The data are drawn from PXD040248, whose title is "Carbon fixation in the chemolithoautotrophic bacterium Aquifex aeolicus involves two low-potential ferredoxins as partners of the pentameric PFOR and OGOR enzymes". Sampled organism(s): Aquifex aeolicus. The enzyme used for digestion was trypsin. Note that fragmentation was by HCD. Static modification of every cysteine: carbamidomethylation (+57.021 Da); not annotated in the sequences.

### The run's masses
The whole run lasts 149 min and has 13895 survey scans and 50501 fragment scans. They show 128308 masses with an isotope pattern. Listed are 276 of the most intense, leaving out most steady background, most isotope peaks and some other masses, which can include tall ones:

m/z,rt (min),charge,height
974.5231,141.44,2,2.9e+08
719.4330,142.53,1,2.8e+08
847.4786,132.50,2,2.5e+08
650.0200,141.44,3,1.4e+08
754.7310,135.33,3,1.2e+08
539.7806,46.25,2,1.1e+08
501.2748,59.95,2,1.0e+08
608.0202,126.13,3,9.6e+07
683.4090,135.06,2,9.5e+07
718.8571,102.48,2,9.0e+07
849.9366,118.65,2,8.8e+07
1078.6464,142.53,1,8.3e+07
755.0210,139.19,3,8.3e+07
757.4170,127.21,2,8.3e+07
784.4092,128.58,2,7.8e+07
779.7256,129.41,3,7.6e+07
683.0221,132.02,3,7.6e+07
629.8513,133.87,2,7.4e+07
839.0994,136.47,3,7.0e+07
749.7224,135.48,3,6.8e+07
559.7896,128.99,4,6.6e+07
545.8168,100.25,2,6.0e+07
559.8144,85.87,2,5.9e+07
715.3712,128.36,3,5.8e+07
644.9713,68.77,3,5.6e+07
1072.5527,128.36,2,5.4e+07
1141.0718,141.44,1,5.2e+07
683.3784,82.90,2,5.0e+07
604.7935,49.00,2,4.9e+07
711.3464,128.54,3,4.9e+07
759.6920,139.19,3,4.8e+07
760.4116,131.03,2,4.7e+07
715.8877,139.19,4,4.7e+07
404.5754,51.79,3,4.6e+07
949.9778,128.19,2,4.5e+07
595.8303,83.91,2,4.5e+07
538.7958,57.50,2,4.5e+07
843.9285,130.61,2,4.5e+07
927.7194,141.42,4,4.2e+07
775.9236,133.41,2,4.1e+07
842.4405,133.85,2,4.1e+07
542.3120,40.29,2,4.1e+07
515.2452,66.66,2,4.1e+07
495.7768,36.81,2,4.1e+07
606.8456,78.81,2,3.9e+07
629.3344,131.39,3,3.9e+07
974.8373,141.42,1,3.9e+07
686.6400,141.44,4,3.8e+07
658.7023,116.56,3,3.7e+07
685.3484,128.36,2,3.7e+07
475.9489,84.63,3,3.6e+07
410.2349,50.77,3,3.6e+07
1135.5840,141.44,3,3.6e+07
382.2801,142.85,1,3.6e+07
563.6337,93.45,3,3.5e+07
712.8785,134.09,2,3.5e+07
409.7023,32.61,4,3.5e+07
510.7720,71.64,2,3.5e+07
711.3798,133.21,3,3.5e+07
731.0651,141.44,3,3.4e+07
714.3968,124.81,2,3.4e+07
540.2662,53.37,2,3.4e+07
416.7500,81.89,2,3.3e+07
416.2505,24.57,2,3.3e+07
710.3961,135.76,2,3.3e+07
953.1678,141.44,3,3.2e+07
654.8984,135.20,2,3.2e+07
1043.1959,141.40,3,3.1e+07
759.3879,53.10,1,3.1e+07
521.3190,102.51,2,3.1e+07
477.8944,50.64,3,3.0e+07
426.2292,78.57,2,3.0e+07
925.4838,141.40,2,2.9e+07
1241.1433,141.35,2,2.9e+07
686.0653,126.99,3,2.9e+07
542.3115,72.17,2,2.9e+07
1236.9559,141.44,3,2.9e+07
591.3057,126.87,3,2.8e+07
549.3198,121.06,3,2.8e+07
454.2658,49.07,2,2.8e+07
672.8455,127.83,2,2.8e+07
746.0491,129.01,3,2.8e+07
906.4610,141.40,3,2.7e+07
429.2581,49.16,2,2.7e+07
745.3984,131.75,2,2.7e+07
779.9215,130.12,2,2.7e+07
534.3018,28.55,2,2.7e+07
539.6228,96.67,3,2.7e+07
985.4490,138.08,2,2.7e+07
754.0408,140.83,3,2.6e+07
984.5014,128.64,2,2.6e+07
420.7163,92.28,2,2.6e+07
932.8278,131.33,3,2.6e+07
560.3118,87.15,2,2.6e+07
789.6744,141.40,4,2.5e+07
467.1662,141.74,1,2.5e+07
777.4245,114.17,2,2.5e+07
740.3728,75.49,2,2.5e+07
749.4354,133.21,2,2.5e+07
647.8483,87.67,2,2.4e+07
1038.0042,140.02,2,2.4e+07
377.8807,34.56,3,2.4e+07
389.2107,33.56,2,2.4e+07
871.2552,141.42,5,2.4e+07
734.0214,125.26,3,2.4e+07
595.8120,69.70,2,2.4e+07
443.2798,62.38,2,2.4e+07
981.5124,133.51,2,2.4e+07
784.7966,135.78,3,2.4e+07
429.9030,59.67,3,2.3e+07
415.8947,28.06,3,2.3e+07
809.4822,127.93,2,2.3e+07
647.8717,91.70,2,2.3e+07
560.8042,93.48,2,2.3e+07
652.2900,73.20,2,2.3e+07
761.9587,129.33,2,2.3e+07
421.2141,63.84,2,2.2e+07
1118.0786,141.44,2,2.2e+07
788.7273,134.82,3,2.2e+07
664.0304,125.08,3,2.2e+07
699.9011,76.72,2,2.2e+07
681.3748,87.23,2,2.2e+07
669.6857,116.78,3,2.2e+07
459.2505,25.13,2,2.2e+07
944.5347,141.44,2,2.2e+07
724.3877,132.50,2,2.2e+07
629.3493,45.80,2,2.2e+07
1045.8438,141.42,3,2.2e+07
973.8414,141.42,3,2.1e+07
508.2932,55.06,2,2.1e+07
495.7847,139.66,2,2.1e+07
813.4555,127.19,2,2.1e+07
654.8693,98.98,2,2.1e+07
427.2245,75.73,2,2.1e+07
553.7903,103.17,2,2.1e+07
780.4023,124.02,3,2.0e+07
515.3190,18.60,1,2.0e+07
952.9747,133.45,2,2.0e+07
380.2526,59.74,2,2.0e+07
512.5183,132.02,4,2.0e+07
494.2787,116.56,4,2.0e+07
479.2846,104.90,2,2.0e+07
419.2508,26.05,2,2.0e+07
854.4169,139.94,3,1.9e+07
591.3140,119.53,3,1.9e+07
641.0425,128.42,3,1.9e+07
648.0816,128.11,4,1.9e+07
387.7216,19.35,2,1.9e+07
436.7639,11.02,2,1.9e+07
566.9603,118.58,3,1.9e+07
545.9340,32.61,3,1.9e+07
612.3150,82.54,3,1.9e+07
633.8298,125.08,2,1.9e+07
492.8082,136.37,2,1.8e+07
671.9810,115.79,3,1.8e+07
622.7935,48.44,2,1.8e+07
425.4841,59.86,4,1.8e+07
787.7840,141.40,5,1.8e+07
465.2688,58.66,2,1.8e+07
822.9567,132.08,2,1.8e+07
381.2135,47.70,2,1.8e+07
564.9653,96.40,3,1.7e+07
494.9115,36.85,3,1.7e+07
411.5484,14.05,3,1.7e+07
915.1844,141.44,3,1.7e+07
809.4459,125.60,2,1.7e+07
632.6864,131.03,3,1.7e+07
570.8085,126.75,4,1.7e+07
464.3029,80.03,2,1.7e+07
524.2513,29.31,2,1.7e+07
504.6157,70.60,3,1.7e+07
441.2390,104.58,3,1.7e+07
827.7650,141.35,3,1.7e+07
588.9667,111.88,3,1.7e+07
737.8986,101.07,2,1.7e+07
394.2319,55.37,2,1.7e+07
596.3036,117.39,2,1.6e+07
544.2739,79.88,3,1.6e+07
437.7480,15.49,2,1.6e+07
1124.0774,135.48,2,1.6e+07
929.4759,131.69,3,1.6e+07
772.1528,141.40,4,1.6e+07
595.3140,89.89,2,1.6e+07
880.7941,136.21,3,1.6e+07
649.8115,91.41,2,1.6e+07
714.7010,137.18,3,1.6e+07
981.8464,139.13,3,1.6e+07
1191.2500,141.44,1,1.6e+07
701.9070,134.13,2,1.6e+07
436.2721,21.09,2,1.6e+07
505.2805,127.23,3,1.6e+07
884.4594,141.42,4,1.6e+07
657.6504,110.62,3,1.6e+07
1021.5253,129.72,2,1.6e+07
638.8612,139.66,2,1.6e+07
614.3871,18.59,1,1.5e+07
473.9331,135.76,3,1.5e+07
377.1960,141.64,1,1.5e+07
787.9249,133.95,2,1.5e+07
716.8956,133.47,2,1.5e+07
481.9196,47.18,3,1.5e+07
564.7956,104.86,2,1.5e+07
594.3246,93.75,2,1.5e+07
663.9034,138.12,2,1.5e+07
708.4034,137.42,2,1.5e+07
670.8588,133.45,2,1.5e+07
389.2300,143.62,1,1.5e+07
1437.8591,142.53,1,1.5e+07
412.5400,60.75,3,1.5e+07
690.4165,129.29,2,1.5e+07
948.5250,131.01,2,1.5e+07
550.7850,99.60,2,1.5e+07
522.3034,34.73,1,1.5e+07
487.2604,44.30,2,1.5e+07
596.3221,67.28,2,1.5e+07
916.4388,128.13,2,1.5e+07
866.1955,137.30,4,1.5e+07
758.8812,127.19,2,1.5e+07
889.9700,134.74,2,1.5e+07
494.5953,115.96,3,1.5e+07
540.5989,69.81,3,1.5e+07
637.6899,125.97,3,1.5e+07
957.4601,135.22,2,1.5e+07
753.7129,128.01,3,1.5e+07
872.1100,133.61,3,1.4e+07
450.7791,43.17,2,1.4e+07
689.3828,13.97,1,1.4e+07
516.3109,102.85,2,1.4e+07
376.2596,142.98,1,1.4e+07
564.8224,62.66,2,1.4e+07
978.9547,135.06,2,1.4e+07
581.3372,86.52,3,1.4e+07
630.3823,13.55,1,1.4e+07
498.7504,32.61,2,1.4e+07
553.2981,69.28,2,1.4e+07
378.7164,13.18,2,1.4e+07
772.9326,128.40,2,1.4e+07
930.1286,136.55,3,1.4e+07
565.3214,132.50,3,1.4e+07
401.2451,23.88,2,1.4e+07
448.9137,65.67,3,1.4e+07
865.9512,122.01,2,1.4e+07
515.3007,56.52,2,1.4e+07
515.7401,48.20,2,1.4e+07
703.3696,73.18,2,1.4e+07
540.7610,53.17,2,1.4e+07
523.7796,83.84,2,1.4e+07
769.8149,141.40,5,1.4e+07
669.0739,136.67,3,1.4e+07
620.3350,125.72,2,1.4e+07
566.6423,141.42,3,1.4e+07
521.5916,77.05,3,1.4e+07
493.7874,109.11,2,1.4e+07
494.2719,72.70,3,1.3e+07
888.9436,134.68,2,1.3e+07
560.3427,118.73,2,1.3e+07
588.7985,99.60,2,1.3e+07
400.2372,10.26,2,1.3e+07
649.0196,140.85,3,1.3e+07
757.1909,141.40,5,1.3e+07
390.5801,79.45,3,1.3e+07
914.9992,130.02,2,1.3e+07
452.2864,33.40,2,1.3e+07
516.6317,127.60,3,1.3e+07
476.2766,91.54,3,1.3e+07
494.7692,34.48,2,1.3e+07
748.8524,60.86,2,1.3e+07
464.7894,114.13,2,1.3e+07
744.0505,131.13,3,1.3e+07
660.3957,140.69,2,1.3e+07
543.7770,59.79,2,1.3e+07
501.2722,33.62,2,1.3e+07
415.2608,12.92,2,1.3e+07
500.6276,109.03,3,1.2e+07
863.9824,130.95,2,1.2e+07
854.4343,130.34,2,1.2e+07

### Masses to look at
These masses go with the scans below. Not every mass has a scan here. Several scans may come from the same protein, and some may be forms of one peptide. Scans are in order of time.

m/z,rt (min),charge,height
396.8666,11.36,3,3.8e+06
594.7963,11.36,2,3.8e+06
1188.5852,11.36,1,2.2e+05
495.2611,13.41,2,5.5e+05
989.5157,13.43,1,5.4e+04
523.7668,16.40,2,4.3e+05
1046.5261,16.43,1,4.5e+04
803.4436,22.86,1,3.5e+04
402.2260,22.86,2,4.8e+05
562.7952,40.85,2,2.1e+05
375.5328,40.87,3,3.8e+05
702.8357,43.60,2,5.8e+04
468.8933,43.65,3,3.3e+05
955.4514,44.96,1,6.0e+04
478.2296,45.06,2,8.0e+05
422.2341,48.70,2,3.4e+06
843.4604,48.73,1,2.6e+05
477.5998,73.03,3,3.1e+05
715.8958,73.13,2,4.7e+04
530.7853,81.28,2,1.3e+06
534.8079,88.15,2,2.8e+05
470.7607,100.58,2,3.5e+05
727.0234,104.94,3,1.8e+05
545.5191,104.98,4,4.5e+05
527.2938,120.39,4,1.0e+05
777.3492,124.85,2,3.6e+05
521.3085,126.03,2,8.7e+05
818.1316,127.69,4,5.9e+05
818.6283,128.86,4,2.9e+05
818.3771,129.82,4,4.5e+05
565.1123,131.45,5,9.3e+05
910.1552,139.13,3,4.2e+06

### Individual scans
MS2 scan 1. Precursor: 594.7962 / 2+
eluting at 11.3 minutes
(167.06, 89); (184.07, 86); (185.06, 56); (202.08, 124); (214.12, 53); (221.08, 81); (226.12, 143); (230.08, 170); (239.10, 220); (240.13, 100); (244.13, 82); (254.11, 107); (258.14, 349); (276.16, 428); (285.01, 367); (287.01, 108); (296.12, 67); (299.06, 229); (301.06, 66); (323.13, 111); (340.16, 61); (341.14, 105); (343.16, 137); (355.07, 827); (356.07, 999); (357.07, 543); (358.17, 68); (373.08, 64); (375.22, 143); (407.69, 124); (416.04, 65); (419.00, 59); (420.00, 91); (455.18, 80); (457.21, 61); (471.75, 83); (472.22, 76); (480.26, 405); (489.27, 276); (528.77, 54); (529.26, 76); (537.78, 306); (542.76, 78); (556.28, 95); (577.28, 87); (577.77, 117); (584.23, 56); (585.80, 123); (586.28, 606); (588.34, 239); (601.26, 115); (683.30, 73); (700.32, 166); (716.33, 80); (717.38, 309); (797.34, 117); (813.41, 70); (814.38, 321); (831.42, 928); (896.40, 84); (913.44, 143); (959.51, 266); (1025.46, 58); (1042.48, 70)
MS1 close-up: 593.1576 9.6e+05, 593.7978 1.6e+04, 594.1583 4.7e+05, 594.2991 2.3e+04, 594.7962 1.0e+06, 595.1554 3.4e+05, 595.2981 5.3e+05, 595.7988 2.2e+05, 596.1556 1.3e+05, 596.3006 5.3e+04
Peaks accounted for:
y2 +EK	276.16
y3 +V	375.22
y4 +N	489.27
y5 +V	588.34
y6 +E	717.38
y7 +N	831.42
y8 +K	959.51
y8^2	480.26
y9^2 +D	537.78
b2 +ND	230.08
b3 +K	358.17
b4 +N	472.22
b5 +E	601.26
b6 +V	700.32
b7 +N	814.38
b7^2	407.69
b8 +V	913.44
b9 +E	1042.48
y2-H2O	258.14
y7-H2O	813.41
y8-NH3^2	471.75
y9-H2O^2	528.77
y9-NH3^2	529.26
b3-H2O	340.16
b3-NH3	341.14
b4-NH3	455.18
b5-NH3	584.23
b6-NH3	683.30
b7-NH3	797.34
b8-NH3	896.40
b9-NH3	1025.46
a2	202.08
precursor-H2O^2	585.80
precursor-NH3^2	586.28
int. VN	214.12
int. DK	244.13
int. NEV	343.16
Sequences that fit:
  NDKNEVNVEK - 99%
Source protein: Uncharacterized protein aq_1776 (aq_1776, O67652)

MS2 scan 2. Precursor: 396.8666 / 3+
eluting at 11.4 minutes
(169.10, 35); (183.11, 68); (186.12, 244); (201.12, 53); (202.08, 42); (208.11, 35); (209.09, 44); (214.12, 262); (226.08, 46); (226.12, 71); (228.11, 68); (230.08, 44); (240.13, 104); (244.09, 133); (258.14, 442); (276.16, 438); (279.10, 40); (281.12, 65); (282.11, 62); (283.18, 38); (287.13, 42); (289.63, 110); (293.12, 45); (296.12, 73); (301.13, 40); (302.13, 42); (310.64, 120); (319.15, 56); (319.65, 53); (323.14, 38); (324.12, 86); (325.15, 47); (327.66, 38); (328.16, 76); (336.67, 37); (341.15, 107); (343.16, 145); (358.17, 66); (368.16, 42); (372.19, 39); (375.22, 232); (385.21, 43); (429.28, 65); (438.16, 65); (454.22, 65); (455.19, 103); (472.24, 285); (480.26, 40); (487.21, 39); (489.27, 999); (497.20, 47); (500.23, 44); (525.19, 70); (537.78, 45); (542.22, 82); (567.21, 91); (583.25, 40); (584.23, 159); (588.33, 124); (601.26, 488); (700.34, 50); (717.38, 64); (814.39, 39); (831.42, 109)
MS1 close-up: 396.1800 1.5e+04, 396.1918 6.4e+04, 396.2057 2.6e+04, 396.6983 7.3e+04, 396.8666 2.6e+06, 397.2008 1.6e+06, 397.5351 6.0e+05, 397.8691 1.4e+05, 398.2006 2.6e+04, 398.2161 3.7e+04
Same neutral mass as scan 1, in a different charge state and at about the same time. Shared peaks include that scan's y2, y3, y4, y5, y6, y7, y8^2 and y9^2.
Peaks accounted for:
y2 +EK	276.16
y3 +V	375.22
y4 +N	489.27
y5 +V	588.33
y6 +E	717.38
y7 +N	831.42
y8^2 +K	480.26
y9^2 +D	537.78
b2 +ND	230.08
b3 +K	358.17
b5 +NE	601.26
b5^2	301.13
y2-H2O	258.14
y4-NH3	472.24
y7-NH3	814.39
b3-NH3	341.15
b4-NH3	455.19
b5-H2O	583.25
b5-NH3	584.23
a2	202.08
int. VN-CO	186.12
int. VN	214.12
int. NE-H2O	226.08
int. NE	244.09
int. NEV-H2O	325.15
int. NEV	343.16
int. KNE	372.19
int. DKNE	487.21
Sequences that fit:
  NDKNEVNVEK - 99%
Source protein: Uncharacterized protein aq_1776 (aq_1776, O67652)

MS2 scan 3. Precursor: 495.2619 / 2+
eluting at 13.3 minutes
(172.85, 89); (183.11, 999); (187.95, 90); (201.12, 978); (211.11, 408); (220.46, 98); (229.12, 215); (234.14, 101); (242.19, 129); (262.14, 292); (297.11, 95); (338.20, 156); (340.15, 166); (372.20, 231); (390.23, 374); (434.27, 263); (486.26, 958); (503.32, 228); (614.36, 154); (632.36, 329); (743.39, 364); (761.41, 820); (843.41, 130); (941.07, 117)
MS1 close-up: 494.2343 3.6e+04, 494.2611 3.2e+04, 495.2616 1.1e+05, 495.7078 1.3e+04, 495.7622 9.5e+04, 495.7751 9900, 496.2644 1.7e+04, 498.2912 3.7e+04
Peaks accounted for:
y2 +DK	262.14
y3 +K	390.23
y4 +L	503.32
y5 +E	632.36
y6 +E	761.41
b2 +EV	229.12
b7	843.41
y5-H2O	614.36
y6-H2O	743.39
y6-H2O^2	372.20
b2-H2O	211.11
b3-H2O	340.15
a2	201.12
precursor-H2O^2	486.26
int. LK	242.19
Sequences that fit:
  EVEELKDK - 99%
Source protein: Chorismate synthase (aroC, O66493)

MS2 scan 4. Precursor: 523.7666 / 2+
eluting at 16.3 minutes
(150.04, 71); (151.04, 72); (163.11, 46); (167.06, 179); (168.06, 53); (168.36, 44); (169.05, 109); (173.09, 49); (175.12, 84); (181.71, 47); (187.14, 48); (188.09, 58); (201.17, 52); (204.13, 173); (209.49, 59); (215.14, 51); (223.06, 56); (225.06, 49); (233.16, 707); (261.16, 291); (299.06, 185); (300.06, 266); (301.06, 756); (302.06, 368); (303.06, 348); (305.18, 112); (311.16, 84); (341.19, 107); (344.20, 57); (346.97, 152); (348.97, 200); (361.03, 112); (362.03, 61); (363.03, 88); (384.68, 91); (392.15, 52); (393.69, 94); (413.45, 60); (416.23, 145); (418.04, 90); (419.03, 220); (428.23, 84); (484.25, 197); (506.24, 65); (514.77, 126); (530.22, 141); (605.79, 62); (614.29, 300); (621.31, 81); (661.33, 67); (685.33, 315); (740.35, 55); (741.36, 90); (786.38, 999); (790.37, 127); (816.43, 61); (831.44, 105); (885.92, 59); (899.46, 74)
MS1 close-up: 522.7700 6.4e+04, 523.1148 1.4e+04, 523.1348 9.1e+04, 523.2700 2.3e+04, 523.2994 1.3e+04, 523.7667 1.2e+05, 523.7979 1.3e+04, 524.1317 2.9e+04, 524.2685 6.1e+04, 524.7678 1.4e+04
Peaks accounted for:
y2 +GK	204.13
y3 +H	341.19
y4 +S	428.23
y6 +GE	614.29
y7 +A	685.33
y8 +T	786.38
y8^2	393.69
y9 +L	899.46
b2 +FL	261.16
y8-H2O^2	384.68
b3-H2O	344.20
a2	233.16
precursor-H2O^2	514.77
Sequences that fit:
  FLTAGESHGK - 99%
Source protein: Chorismate synthase (aroC, O66493)

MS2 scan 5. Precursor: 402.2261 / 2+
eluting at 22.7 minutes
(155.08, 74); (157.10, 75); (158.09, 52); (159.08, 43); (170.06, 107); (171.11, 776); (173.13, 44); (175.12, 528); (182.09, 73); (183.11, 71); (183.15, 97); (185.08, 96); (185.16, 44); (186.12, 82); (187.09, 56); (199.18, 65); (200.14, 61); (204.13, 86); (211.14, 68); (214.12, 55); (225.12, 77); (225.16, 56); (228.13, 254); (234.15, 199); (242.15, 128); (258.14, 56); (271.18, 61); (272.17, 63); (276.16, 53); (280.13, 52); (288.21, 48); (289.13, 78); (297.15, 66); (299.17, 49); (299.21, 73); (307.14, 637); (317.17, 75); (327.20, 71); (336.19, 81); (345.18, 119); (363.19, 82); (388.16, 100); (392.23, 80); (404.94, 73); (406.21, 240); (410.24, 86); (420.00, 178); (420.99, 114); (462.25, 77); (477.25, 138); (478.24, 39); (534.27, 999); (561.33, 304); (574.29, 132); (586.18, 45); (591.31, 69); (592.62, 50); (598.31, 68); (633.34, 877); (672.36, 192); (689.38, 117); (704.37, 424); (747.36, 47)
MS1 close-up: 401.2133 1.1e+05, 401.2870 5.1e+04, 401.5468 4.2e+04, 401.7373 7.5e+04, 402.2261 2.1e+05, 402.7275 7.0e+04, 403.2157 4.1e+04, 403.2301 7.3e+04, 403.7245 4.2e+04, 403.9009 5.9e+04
Peaks accounted for:
y2 +CK	307.14
y3 +V	406.21
y4 +A	477.25
y5 +G	534.27
y6 +V	633.34
y6^2	317.17
y7 +A	704.37
b2 +VA	171.11
b4 +VG	327.20
y2-H2O	289.13
a4	299.21
int. VG	157.10
int. AVG	228.13
int. AVGA	299.17
int. GAVC	388.16
Sequences that fit:
  VAVGAVCK - 99%
Source protein: Chorismate synthase (aroC, O66493)

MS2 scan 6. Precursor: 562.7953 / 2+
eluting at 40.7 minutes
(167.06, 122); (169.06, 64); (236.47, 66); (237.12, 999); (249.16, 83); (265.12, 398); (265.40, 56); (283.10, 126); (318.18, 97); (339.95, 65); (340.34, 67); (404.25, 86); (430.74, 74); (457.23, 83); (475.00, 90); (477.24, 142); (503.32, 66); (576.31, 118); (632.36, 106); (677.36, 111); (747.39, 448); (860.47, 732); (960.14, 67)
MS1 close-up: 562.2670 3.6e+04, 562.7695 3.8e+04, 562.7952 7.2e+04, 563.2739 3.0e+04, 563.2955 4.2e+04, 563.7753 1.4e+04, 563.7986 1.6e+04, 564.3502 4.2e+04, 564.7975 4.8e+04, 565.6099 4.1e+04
Peaks accounted for:
y3 +KEK	404.25
y4 +V	503.32
y5 +E	632.36
y6 +D	747.39
y7 +I	860.47
y7^2	430.74
b2 +TY	265.12
a2	237.12
int. IDEV	457.23
Sequences that fit:
  TYIDEVKEK - 99%
Source protein: Chorismate synthase (aroC, O66493)

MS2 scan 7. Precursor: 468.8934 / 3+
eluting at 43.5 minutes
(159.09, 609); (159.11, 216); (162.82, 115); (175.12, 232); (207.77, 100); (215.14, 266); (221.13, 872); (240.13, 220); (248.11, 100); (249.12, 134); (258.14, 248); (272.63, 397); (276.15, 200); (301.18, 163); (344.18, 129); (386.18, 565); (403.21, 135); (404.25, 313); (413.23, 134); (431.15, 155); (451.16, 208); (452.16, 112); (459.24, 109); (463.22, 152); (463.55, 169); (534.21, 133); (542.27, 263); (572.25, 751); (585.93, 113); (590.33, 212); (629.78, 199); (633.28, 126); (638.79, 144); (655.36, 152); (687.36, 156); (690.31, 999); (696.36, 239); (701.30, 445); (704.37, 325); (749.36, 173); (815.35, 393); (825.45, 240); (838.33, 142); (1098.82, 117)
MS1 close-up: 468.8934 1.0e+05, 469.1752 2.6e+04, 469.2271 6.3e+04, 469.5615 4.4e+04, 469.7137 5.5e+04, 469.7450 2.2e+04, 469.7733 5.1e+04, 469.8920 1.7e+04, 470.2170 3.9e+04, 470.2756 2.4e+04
Peaks accounted for:
y2 +EK	276.15
y3 +K	404.25
y4 +W	590.33
y5 +N	704.37
b3 +NRD	386.18
b4 +W	572.25
b5 +E	701.30
b6 +N	815.35
b9^2 +WKE	629.78
y2-H2O	258.14
y5-NH3^2	344.18
precursor-NH3^3	463.22
int. DWE	431.15
Imm-W	159.09
precursor-NH3^3 iso1	463.55
Sequences that fit:
  NRDWENWKEK - 99%
Source protein: Chorismate synthase (aroC, O66493)

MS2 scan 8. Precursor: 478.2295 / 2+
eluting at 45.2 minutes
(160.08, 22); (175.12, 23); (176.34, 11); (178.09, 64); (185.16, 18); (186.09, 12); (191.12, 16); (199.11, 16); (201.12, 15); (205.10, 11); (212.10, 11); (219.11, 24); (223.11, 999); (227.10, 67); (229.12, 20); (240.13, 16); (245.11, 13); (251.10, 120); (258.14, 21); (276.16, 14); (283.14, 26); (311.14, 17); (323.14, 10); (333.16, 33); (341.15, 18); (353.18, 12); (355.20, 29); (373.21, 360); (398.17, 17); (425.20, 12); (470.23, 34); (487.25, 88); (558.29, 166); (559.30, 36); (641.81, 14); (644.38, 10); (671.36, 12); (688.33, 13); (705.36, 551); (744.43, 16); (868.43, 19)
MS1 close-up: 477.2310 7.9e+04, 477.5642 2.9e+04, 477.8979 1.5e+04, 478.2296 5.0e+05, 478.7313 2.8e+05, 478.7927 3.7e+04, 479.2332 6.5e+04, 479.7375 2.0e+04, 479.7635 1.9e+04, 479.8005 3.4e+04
Peaks accounted for:
y2 +EK	276.16
y3 +P	373.21
y4 +N	487.25
y5 +A	558.29
y6 +F	705.36
y6^2	353.18
y7 +Y	868.43
b2 +SY	251.10
b3 +F	398.17
y2-H2O	258.14
y3-H2O	355.20
y4-NH3	470.23
y6-NH3	688.33
a2	223.11
int. AN	186.09
int. FA-CO	191.12
int. PE-CO	199.11
int. NP	212.10
int. FA	219.11
int. PE	227.10
int. YF-CO	283.14
int. YF	311.14
int. NPE-H2O	323.14
int. FAN	333.16
int. NPE	341.15
Sequences that fit:
  SYFANPEK - 99%
Source protein: Chorismate synthase (aroC, O66493)

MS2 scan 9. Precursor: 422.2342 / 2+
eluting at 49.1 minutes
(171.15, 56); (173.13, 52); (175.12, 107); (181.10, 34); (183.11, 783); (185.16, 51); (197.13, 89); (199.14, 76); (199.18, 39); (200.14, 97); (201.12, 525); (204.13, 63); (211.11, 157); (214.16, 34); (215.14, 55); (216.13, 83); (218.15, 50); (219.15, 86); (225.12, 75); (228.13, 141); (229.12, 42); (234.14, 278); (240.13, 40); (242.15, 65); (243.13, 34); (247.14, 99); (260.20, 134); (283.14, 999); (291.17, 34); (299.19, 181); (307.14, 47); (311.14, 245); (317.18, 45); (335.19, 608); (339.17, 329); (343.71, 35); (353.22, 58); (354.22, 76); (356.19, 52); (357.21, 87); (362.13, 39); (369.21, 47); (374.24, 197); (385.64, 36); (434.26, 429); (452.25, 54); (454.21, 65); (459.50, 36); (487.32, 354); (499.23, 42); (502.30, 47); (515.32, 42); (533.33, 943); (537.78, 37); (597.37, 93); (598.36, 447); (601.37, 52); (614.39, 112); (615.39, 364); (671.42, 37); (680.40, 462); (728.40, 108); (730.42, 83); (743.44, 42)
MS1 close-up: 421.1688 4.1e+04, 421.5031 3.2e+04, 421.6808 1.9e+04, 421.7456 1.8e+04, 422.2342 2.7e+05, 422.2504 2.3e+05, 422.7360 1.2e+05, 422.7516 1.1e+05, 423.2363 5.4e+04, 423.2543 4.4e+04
Peaks accounted for:
y2 +SK	234.14
y3 +T	335.19
y4 +V	434.26
y5 +V	533.33
y6 +F	680.40
b2 +YF	311.14
y2-H2O	216.13
y3-H2O	317.18
y5-H2O	515.32
a2	283.14
int. VV-CO	171.15
int. VT-CO	173.13
int. VT-H2O	183.11
int. VV	199.14
int. VT	201.12
int. FV-CO	219.15
int. FV	247.14
Sequences that fit:
  YFVVTSK - 99%
Source protein: Uncharacterized protein aq_1776 (aq_1776, O67652)

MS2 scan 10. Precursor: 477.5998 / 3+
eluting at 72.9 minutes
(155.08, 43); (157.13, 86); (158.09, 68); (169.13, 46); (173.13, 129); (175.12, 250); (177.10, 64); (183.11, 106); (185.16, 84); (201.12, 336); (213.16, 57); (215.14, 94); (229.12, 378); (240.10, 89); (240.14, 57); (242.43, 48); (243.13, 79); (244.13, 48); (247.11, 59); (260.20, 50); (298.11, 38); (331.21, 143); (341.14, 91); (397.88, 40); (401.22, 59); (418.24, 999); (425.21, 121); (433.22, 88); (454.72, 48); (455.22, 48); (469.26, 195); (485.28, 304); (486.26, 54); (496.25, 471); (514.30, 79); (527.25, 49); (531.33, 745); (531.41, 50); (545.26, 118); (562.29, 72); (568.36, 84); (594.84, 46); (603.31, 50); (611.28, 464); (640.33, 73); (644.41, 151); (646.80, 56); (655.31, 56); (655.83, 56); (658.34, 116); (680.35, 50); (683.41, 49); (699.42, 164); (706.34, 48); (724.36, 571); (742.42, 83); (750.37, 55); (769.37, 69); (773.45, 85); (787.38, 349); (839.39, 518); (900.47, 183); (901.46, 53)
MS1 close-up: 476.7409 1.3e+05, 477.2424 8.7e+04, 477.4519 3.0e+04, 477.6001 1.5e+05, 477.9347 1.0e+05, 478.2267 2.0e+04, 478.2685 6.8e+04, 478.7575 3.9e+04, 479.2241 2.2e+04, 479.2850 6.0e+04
Peaks accounted for:
y1 +R	175.12
y3 +GV	331.21
y4 +S	418.24
y5 +L	531.33
y6 +I	644.41
y7 +E	773.45
y11^2	594.84
b2 +IE	243.13
b4 +KD	486.26
b6 +TA	658.34
b7 +E	787.38
b8 +I	900.47
y1-NH3	158.09
y4-NH3	401.22
y5-NH3	514.30
b6-H2O	640.33
b7-H2O	769.37
a2	215.14
int. SGV	244.13
Sequences that fit:
  IEKDTAEILSGVR - 99%
Source protein: Chorismate synthase (aroC, O66493)
Another precursor seems to contribute: LDLDAYSR, charge 2, m/z 476.74; its peaks: b2 229.12, y3 425.21, y4 496.25, y5 611.28, y6 724.36, y7 839.39

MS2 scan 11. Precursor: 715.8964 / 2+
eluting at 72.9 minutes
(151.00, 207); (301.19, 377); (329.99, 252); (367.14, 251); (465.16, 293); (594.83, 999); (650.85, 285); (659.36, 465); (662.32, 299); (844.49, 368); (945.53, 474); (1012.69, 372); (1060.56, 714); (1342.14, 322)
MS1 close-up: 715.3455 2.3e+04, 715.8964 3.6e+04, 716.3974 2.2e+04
Peaks accounted for:
y8	844.49
y9 +T	945.53
y10 +D	1060.56
y11^2 +K	594.83
y12^2 +E	659.36
y12-NH3^2	650.85
Sequences that fit:
  IEKDTAEILSGVR - 90%
Source protein: Chorismate synthase (aroC, O66493)

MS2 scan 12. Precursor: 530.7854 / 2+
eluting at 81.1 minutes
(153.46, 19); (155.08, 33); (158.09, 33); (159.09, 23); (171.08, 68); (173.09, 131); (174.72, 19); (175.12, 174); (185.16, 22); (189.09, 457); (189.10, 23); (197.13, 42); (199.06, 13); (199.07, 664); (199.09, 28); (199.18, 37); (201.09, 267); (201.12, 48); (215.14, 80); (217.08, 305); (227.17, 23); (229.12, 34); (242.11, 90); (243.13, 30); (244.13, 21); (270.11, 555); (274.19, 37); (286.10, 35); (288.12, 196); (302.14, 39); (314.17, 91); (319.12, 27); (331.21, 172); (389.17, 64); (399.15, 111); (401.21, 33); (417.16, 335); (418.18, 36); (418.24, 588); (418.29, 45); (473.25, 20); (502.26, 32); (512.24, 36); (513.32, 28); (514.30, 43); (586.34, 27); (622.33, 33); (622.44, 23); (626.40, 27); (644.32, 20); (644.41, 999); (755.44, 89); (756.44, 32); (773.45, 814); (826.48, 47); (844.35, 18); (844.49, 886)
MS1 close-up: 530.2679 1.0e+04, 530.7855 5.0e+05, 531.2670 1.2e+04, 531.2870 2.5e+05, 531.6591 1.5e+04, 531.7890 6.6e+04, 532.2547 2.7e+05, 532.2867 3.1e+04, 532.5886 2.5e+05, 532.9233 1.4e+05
Relative to scan 10, the neutral mass is about 370.22 Da lighter. Shared peaks include that scan's y1, y3, y4, y6 and y7. Moved by the same mass: that scan's b6 to 288.12 (b3 here), b7 to 417.16 (b4 here).
Peaks accounted for:
y1 +R	175.12
y2 +V	274.19
y3 +G	331.21
y4 +S	418.24
y6 +IL	644.41
y7 +E	773.45
y8 +A	844.49
b2 +DT	217.08
b3 +A	288.12
b4 +E	417.16
y1-NH3	158.09
y4-NH3	401.21
y5-H2O	513.32
y5-NH3	514.30
y6-H2O	626.40
y7-H2O	755.44
y8-H2O	826.48
b2-H2O	199.07
b3-H2O	270.11
b4-H2O	399.15
b5-H2O	512.24
a2	189.09
a4	389.17
int. TA-H2O	155.08
int. TA	173.09
int. IL-CO	199.18
int. AE	201.09
int. LS	201.12
int. EI-CO	215.14
int. IL	227.17
int. EI	243.13
int. SGV	244.13
int. TAE	302.14
int. AEI	314.17
Sequences that fit:
  DTAEILSGVR - 99%
Source protein: Chorismate synthase (aroC, O66493)

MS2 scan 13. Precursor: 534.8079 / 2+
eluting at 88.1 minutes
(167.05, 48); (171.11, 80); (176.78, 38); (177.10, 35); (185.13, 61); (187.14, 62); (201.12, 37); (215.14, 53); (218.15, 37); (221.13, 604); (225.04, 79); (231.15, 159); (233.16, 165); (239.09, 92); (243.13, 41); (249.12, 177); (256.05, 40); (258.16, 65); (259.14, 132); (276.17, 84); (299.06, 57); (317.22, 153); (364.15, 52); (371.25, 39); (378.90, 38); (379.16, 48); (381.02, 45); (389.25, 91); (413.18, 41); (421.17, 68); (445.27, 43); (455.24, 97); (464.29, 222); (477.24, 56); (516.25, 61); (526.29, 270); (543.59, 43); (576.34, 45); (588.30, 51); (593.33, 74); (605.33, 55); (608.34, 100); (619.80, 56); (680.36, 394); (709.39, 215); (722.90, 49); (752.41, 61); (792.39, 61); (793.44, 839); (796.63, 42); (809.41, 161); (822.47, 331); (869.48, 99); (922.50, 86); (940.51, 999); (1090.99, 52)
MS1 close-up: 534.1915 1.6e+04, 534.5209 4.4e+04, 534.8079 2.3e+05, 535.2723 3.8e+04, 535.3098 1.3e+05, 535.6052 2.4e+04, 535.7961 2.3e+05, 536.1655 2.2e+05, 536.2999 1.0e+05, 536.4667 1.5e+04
Peaks accounted for:
y3 +GIK	317.22
y4 +F	464.29
y5 +E	593.33
y6 +S	680.36
y7 +L	793.44
y8 +F	940.51
b2 +KF	276.17
b3 +L	389.25
b5 +SE	605.33
b7 +FG	809.41
b8 +I	922.50
b2-H2O	258.16
b2-NH3	259.14
b3-H2O	371.25
b5-NH3	588.30
b7-NH3	792.39
precursor-NH3^2	526.29
int. GI	171.11
int. LS	201.12
int. SEF	364.15
int. SEFG	421.17
int. FLSE	477.24
Sequences that fit:
  KFLSEFGIK - 99%
Source protein: Chorismate synthase (aroC, O66493)
Another precursor seems to contribute: TFITYNLAK, charge 2, m/z 535.80; its peaks: y2 218.15, b2 249.12, y4 445.27, y5 608.34, y6 709.39, y7 822.47

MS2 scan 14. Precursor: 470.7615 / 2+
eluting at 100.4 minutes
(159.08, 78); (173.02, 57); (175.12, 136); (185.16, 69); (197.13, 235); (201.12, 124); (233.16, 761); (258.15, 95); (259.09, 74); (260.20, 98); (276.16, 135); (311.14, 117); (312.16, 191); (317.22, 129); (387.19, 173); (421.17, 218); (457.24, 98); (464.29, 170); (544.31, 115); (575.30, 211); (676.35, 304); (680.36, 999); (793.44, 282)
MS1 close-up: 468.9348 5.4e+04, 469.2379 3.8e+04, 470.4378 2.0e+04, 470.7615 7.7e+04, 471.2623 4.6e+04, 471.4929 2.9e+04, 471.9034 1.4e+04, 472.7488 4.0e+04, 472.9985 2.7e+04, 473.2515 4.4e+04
Compared with scan 13, the neutral mass is about 128.09 Da lighter. Shared peaks include scan 13's y3, y4, y6 and y7.
Peaks accounted for:
y2 +IK	260.20
y3 +G	317.22
y4 +F	464.29
y6 +SE	680.36
y7 +L	793.44
a2	233.16
int. LS	201.12
int. SEFG	421.17
Sequences that fit:
  FLSEFGIK - 95%
Source protein: Chorismate synthase (aroC, O66493)

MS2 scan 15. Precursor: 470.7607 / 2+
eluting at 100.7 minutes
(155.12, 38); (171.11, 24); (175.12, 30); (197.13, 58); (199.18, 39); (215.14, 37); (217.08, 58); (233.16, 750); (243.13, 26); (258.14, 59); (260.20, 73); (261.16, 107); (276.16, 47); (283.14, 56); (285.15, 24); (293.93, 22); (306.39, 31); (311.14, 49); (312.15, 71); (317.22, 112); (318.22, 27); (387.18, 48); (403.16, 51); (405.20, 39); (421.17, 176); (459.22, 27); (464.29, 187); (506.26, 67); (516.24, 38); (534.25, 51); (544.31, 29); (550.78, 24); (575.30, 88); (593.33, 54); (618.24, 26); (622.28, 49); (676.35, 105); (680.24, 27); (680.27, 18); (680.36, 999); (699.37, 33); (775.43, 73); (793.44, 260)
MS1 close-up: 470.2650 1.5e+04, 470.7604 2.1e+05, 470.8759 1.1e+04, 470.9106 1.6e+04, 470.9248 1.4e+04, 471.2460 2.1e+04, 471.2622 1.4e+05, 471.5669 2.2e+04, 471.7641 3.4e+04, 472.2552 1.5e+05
The same precursor as scan 14 and at about the same time. Shared peaks include scan 14's y2, y3, y4, y6 and y7.
Peaks accounted for:
y2 +IK	260.20
y3 +G	317.22
y4 +F	464.29
y5 +E	593.33
y6 +S	680.36
y7 +L	793.44
b2 +FL	261.16
y7-H2O	775.43
b4-H2O	459.22
a2	233.16
int. GI	171.11
int. SE	217.08
int. SEFG	421.17
Sequences that fit:
  FLSEFGIK - 95%
Source protein: Chorismate synthase (aroC, O66493)

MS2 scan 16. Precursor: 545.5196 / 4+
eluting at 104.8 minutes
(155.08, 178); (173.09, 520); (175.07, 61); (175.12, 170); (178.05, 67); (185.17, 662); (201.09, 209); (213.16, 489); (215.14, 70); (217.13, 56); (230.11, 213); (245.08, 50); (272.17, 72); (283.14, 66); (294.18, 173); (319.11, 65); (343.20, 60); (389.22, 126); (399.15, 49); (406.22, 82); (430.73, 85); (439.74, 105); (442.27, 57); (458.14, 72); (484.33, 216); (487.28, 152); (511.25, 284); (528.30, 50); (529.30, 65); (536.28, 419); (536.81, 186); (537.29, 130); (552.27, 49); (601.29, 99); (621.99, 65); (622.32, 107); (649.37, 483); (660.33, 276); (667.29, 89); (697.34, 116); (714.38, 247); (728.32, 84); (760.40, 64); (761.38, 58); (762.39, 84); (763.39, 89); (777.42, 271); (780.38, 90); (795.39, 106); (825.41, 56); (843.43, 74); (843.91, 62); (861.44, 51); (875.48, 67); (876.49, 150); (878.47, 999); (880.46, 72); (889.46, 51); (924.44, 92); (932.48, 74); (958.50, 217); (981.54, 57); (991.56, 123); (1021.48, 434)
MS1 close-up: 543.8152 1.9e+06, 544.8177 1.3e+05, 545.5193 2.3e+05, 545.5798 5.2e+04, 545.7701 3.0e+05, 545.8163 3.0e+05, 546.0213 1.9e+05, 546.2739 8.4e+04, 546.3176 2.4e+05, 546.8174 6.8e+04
Peaks accounted for:
y2 +FK	294.18
y4 +EE	552.27
y5 +D	667.29
y6 +K	795.39
y7 +E	924.44
y8 +P	1021.48
y8^2	511.25
y15^2	932.48
y15^3	621.99
y16^3 +D	660.33
b2 +AE	201.09
y14-NH3^2	880.46
a2	173.09
y15^3 iso1	622.32
Sequences that fit:
  AEDSELRIPFPEKDEEFK - 90%
Source protein: Chorismate synthase (aroC, O66493)
Another precursor seems to contribute: VLTQLFVDR, charge 2, m/z 545.82; its peaks: y1 175.12, b2 213.16, y3 389.22, b4 442.27, y4 536.28, y5 649.37, y6 777.42, y7 878.47, y8 991.56

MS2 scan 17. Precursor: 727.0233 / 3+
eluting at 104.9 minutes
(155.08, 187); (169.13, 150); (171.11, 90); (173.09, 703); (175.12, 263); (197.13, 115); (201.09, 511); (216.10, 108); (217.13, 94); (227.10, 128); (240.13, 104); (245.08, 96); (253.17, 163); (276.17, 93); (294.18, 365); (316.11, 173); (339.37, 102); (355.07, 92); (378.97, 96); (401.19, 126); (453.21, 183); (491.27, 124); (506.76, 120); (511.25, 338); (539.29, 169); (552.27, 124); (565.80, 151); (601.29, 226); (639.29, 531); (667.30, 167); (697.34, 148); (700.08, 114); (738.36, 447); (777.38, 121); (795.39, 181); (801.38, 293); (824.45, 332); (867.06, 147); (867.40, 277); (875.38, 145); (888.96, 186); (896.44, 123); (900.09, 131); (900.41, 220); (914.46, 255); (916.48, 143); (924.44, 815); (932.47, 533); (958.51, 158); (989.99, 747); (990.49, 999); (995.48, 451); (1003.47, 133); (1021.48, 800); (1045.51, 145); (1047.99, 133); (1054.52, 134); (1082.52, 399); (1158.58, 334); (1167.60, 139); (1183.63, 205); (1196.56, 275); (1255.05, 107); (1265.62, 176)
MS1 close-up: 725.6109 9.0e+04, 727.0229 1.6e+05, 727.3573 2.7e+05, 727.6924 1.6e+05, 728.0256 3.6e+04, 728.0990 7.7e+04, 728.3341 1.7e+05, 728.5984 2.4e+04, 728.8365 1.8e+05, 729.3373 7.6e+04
The same neutral mass as scan 16, at another charge and at about the same time. Recurring here: that scan's y2, y4, y5, y6, y7, y8, y8^2 and y15^2.
Peaks accounted for:
y2 +FK	294.18
y4 +EE	552.27
y5 +D	667.30
y6 +K	795.39
y7 +E	924.44
y8 +P	1021.48
y8^2	511.25
y10 +PF	1265.62
y13^2 +LRI	824.45
y14^2 +E	888.96
y15^2 +S	932.47
y16^2 +D	989.99
y17^2 +E	1054.52
b2 +AE	201.09
b3 +D	316.11
b7	801.38
b7^2	401.19
b8 +I	914.46
b10 +PF	1158.58
y2-H2O	276.17
y6-H2O	777.38
y8-H2O	1003.47
y17-H2O^2	1045.51
b8-H2O	896.44
a2	173.09
int. PE	227.10
int. ED	245.08
y16^2 iso1	990.49
Sequences that fit:
  AEDSELRIPFPEKDEEFK - 99%
Source protein: Chorismate synthase (aroC, O66493)

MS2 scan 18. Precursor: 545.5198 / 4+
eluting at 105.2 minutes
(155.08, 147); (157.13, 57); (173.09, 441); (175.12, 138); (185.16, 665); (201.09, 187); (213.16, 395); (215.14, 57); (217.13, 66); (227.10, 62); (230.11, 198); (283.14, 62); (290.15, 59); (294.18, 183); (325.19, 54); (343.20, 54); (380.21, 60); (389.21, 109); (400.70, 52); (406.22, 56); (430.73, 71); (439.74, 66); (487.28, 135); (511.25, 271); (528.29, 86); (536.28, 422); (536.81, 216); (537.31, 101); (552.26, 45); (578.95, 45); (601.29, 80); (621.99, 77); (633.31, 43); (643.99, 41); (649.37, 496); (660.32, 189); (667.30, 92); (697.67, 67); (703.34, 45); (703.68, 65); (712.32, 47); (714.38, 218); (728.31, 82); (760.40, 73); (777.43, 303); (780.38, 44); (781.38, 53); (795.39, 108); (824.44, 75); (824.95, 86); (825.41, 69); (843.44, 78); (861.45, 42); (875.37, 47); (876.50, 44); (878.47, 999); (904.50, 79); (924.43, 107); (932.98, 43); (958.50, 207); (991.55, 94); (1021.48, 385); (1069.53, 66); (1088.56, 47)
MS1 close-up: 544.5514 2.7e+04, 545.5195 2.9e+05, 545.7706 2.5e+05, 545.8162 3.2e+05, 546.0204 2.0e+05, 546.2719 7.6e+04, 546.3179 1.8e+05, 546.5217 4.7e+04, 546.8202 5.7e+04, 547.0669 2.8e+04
Same precursor as scan 16 and at about the same time. Shared peaks include scan 16's y4, y5, y6, y7, y8, y8^2, y15^3 and y16^3.
Peaks accounted for:
y2 +FK	294.18
y4 +EE	552.26
y5 +D	667.30
y6 +K	795.39
y7 +E	924.43
y8 +P	1021.48
y8^2	511.25
y10^2 +PF	633.31
y13^2 +LRI	824.44
y15^3 +SE	621.99
y16^3 +D	660.32
y17^3 +E	703.34
b2 +AE	201.09
a2	173.09
int. PEKDEE	728.31
y13^2 iso1	824.95
Sequences that fit:
  AEDSELRIPFPEKDEEFK - 99%
Source protein: Chorismate synthase (aroC, O66493)
Another precursor seems to contribute: VLTQLFVDR, charge 2, m/z 545.82; its peaks: y1 175.12, b2 213.16, y2 290.15, y3 389.21, y4 536.28, y5 649.37, y6 777.43, y7 878.47, y8 991.55

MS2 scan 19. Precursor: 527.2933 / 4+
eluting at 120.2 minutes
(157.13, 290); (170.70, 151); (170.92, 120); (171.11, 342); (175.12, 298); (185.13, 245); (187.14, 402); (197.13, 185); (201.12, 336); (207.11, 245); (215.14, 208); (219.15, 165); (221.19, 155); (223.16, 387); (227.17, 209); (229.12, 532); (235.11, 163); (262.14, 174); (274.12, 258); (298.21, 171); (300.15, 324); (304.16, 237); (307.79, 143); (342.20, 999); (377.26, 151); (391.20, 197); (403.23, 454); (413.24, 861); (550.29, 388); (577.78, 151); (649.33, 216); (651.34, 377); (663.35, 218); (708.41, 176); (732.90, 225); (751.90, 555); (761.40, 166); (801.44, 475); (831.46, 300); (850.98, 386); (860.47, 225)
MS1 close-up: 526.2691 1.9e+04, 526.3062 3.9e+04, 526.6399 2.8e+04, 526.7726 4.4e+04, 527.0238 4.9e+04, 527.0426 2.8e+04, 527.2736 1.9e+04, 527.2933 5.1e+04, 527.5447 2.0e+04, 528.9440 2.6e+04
Peaks accounted for:
y2 +DK	262.14
y6	761.40
y7 +V	860.47
y13^2	751.90
y14^2 +V	801.44
y15^2 +V	850.98
b2 +IG	171.11
y9-H2O^2	550.29
int. GSFV	391.20
Sequences that fit:
  IGSFVVSIGQKEVEELKDK via the M+1 peak - 90%
Source protein: Chorismate synthase (aroC, O66493)

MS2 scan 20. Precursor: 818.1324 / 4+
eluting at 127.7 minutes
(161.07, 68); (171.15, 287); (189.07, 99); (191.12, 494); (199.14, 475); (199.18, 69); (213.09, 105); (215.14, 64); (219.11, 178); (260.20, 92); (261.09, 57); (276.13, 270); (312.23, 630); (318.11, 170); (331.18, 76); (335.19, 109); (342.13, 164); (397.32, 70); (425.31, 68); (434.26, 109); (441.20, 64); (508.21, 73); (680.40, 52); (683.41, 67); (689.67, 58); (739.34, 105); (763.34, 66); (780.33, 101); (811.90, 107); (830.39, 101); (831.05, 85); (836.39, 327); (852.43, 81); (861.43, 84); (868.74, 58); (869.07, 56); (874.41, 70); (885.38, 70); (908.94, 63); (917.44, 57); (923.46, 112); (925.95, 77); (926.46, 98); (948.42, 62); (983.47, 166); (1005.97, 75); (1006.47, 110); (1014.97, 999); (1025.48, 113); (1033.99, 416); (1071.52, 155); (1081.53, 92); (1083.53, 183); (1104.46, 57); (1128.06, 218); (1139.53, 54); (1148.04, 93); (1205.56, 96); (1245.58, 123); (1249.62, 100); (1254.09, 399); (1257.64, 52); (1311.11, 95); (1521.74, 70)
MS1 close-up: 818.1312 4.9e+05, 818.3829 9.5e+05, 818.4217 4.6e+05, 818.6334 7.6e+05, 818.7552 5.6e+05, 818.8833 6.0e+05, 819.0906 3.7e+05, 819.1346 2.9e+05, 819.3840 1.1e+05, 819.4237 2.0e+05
Compared with scan 9, this peptide measures about 2426.05 Da heavier. The peaks in common include scan 9's y3, y4 and y6.
Peaks accounted for:
y3 +TSK	335.19
y4 +V	434.26
y6 +FV	680.40
y11	1257.64
y14^2 +NNH	811.90
y15^2 +V	861.43
y16^2 +E	925.95
y17^2 +D	983.47
y18^2 +T	1033.99
y18^3	689.67
y19^2 +V	1083.53
y20^2 +E	1148.04
y21^2 +D	1205.56
y22^2 +P	1254.09
y22^3	836.39
y23^2 +N	1311.11
y23^3	874.41
b2 +AF	219.11
b3 +G	276.13
b7	763.34
b10 +PDE	1104.46
y15-H2O^2	852.43
y16-NH3^2	917.44
y18-NH3^2	1025.48
y20-NH3^2	1139.53
y22-NH3^2	1245.58
a2	191.12
int. GM-CO	161.07
int. GM	189.07
int. PD	213.09
int. ME	261.09
int. GME	318.11
int. PDE	342.13
y16^2 iso1	926.46
Sequences that fit:
  AFGMELNPDEVTDEVNNHNGDKYFVVTSK - 99%
Source protein: Uncharacterized protein aq_1776 (aq_1776, O67652)
Another precursor seems to contribute: VVLIPDSAHGTNPASAAICGFDIK, charge 3, m/z 818.42; its peaks: b2 199.14, y2 260.20, b3 312.23, b4 425.31, y6 739.34, y8 923.46, y10 1081.53, y12 1249.62, y15 1521.74

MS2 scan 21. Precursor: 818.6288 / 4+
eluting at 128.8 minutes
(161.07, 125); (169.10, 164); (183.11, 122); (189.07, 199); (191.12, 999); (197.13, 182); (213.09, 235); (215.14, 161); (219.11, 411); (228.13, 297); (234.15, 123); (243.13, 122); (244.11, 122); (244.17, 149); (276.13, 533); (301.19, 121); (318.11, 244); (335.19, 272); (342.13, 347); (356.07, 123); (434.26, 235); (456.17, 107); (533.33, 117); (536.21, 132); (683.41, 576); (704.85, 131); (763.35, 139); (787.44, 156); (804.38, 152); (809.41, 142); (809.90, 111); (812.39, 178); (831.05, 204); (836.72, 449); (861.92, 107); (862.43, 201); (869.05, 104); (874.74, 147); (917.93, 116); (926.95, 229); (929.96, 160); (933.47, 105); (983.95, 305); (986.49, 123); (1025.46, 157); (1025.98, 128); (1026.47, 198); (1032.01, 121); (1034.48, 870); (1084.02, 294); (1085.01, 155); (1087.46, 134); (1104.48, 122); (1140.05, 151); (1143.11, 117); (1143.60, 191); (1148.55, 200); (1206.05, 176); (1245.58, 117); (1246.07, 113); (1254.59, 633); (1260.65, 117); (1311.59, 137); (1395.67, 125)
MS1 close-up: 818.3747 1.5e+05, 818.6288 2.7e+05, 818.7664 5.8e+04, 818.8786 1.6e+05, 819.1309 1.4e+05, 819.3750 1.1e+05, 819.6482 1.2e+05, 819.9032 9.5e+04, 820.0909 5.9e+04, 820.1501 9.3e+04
Peaks accounted for:
y2 +SK	234.15
y3 +T	335.19
y4 +V	434.26
y5 +V	533.33
y10	1143.60
y12 +HN[+0.9840]	1395.67
y14^2 +NN	812.39
y15^2 +V	861.92
y17^2 +DE	983.95
y18^2 +T	1034.48
y19^2 +V	1084.02
y20^2 +E	1148.55
y21^2 +D	1206.05
y21^3	804.38
y22^2 +P	1254.59
y22^3	836.72
y23^2 +N	1311.59
y23^3	874.74
b2 +AF	219.11
b3 +G	276.13
b5 +ME	536.21
b7 +LN	763.35
b10 +PDE	1104.48
y16-NH3^2	917.93
y18-H2O^2	1025.46
y18-NH3^2	1025.98
y20-NH3^2	1140.05
y22-H2O^2	1245.58
y22-NH3^2	1246.07
b10-NH3	1087.46
a2	191.12
int. GM-CO	161.07
int. GM	189.07
int. PD	213.09
int. EL-CO	215.14
int. LN	228.13
int. EL	243.13
int. GME	318.11
int. PDE	342.13
int. NPDE	456.17
y15^2 iso1	862.43
Sequences that fit:
  AFGMELNPDEVTDEVNNHN[+0.9840]GDKYFVVTSK via the M+1 peak - 70%
  AFGMELNPDEVTDEVNN[+0.9840]HNGDKYFVVTSK via the M+1 peak - 10%
  AFGMELNPDEVTDEVN[+0.9840]NHNGDKYFVVTSK via the M+1 peak - 10%
Source protein: Uncharacterized protein aq_1776 (aq_1776, O67652)

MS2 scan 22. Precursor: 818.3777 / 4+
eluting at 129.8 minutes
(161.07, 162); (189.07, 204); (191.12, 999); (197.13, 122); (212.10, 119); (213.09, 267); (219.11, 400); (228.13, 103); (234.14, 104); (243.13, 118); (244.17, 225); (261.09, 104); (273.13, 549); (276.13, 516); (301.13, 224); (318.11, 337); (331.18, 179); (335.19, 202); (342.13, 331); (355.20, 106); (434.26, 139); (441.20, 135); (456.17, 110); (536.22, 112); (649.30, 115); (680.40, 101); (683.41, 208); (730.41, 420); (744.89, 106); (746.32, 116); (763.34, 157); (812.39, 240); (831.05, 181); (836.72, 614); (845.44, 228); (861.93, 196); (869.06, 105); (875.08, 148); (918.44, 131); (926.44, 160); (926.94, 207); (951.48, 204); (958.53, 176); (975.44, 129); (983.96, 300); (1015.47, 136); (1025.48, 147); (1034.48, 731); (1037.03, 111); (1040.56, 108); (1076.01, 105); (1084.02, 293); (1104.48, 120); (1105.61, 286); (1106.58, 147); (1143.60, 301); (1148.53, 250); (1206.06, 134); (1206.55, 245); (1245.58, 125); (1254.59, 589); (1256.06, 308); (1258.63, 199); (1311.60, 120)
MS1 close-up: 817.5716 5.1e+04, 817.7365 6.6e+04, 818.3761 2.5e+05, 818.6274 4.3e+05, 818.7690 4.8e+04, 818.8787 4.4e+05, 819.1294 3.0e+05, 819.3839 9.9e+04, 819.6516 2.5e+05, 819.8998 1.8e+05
Relative to scan 20, this peptide measures about 0.98 Da heavier. Shared peaks include scan 20's b2, b3, b7, b10, y3, y4 and y6. Shifted by that mass, divided by the ion's charge: scan 20's y11 to 1258.63, y14^2 to 812.39, y15^2 to 861.93, y16^2 to 926.44, y17^2 to 983.96.
Peaks accounted for:
y2 +SK	234.14
y3 +T	335.19
y4 +V	434.26
y6 +FV	680.40
y10	1143.60
y11 +N[+0.9840]	1258.63
y14^2 +NNH	812.39
y15^2 +V	861.93
y16^2 +E	926.44
y17^2 +D	983.96
y18^2 +T	1034.48
y19^2 +V	1084.02
y20^2 +E	1148.53
y21^2 +D	1206.06
y22^2 +P	1254.59
y22^3	836.72
y23^2 +N	1311.60
b2 +AF	219.11
b3 +G	276.13
b5 +ME	536.22
b6 +L	649.30
b7 +N	763.34
b10 +PDE	1104.48
y18-H2O^2	1025.48
y22-H2O^2	1245.58
b7-NH3	746.32
a2	191.12
int. GM-CO	161.07
int. GM	189.07
int. NP	212.10
int. PD	213.09
int. LN	228.13
int. EL	243.13
int. ME	261.09
int. GME	318.11
int. PDE	342.13
int. PDEV	441.20
int. NPDE	456.17
y16^2 iso1	926.94
Sequences that fit:
  AFGMELNPDEVTDEVNNHN[+0.9840]GDKYFVVTSK - 95%
Source protein: Uncharacterized protein aq_1776 (aq_1776, O67652)

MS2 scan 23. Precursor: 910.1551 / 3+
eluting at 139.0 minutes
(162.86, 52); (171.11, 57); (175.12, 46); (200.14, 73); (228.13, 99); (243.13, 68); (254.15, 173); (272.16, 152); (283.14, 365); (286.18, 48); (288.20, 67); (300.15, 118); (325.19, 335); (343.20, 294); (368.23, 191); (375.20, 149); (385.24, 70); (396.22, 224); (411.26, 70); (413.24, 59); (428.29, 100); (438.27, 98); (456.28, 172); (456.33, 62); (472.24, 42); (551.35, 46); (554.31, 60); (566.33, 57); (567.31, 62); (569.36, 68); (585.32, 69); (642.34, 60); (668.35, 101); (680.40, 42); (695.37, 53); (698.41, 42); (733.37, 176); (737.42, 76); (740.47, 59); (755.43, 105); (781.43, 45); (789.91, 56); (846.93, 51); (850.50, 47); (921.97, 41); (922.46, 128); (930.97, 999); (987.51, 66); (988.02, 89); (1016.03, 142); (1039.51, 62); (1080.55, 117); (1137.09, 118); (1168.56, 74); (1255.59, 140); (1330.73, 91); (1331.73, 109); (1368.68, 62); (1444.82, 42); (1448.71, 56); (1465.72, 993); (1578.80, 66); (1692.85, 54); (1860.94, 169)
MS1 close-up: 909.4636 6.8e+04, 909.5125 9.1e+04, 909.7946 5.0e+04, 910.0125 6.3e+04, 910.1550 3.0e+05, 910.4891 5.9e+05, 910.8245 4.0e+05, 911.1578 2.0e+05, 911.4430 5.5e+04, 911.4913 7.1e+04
Peaks accounted for:
y1 +R	175.12
y2 +L	288.20
y4 +HE	554.31
y5 +N	668.35
y6 +I	781.43
y8 +EE	1039.51
y9 +E	1168.56
y10 +S	1255.59
y11 +L	1368.68
y12 +P	1465.72
y12^2	733.37
y13 +L	1578.80
y13^2	789.91
y14 +N	1692.85
y14^2	846.93
y16 +PA	1860.94
y16^2	930.97
y17^2 +I	987.51
y18^2 +G	1016.03
y19^2 +E	1080.55
y20^2 +L	1137.09
b2 +GL	171.11
b3 +T	272.16
b4 +A	343.20
b5 +I	456.28
b6 +L	569.36
b7 +E	698.41
b8 +G	755.43
y12-NH3	1448.71
y16-H2O^2	921.97
y16-NH3^2	922.46
b3-H2O	254.15
b4-H2O	325.19
b5-H2O	438.27
b6-H2O	551.35
b7-H2O	680.40
b8-H2O	737.42
b9-H2O	850.50
a5	428.29
int. NL-CO	200.14
int. NL	228.13
int. LE	243.13
int. PAN	283.14
int. LTA	286.18
int. LEG	300.15
int. IPAN	396.22
int. LPLS	411.26
int. ILEG	413.24
y17^2 iso1	988.02
Sequences that fit:
  GLTAILEGIPANLPLSEEEINHELR - 99%
Source protein: Chorismate synthase (aroC, O66493)

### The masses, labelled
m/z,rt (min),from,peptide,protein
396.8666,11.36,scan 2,NDKNEVNVEK,aq_1776
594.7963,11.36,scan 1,NDKNEVNVEK,aq_1776
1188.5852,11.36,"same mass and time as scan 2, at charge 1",NDKNEVNVEK,aq_1776
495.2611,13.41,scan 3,EVEELKDK,aroC
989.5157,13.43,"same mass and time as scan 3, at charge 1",EVEELKDK,aroC
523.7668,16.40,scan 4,FLTAGESHGK,aroC
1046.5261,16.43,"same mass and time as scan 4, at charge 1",FLTAGESHGK,aroC
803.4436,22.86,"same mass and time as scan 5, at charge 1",VAVGAVCK,aroC
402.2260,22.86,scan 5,VAVGAVCK,aroC
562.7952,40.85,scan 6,TYIDEVKEK,aroC
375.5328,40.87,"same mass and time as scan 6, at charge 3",TYIDEVKEK,aroC
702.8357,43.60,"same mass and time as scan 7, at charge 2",NRDWENWKEK,aroC
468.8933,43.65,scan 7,NRDWENWKEK,aroC
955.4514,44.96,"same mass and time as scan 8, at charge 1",SYFANPEK,aroC
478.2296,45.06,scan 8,SYFANPEK,aroC
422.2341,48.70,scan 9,YFVVTSK,aq_1776
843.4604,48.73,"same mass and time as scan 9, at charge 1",YFVVTSK,aq_1776
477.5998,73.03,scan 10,IEKDTAEILSGVR,aroC
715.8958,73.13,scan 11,IEKDTAEILSGVR,aroC
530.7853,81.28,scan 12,DTAEILSGVR,aroC
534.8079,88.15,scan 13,KFLSEFGIK,aroC
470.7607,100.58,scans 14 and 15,FLSEFGIK,aroC
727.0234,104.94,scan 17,AEDSELRIPFPEKDEEFK,aroC
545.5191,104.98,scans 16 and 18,AEDSELRIPFPEKDEEFK,aroC
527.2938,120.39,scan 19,IGSFVVSIGQKEVEELKDK via the M+1 peak,aroC
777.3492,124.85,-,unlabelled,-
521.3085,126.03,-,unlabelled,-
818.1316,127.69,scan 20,AFGMELNPDEVTDEVNNHNGDKYFVVTSK,aq_1776
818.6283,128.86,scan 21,AFGMELNPDEVTDEVNNHN[+0.9840]GDKYFVVTSK via the M+1 peak (uncertain),aq_1776
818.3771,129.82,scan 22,AFGMELNPDEVTDEVNNHN[+0.9840]GDKYFVVTSK,aq_1776
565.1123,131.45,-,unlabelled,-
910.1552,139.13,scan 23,GLTAILEGIPANLPLSEEEINHELR,aroC

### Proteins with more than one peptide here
- Scans 1, 2, 9, 20, 21 and 22: 3 peptides of Uncharacterized protein aq_1776 (aq_1776, O67652). These scans cover residues 101-129 and 136-145 of its 236 residues.
- Scans 3, 4, 5, 6, 7, 8, 10, 11, 12, 13, 14, 15, 16, 17, 18, 19 and 23: 13 peptides of Chorismate synthase (aroC, O66493). These scans cover residues 8-42, 56-68, 83-92, 143-186 and 194-220 of its 398 residues.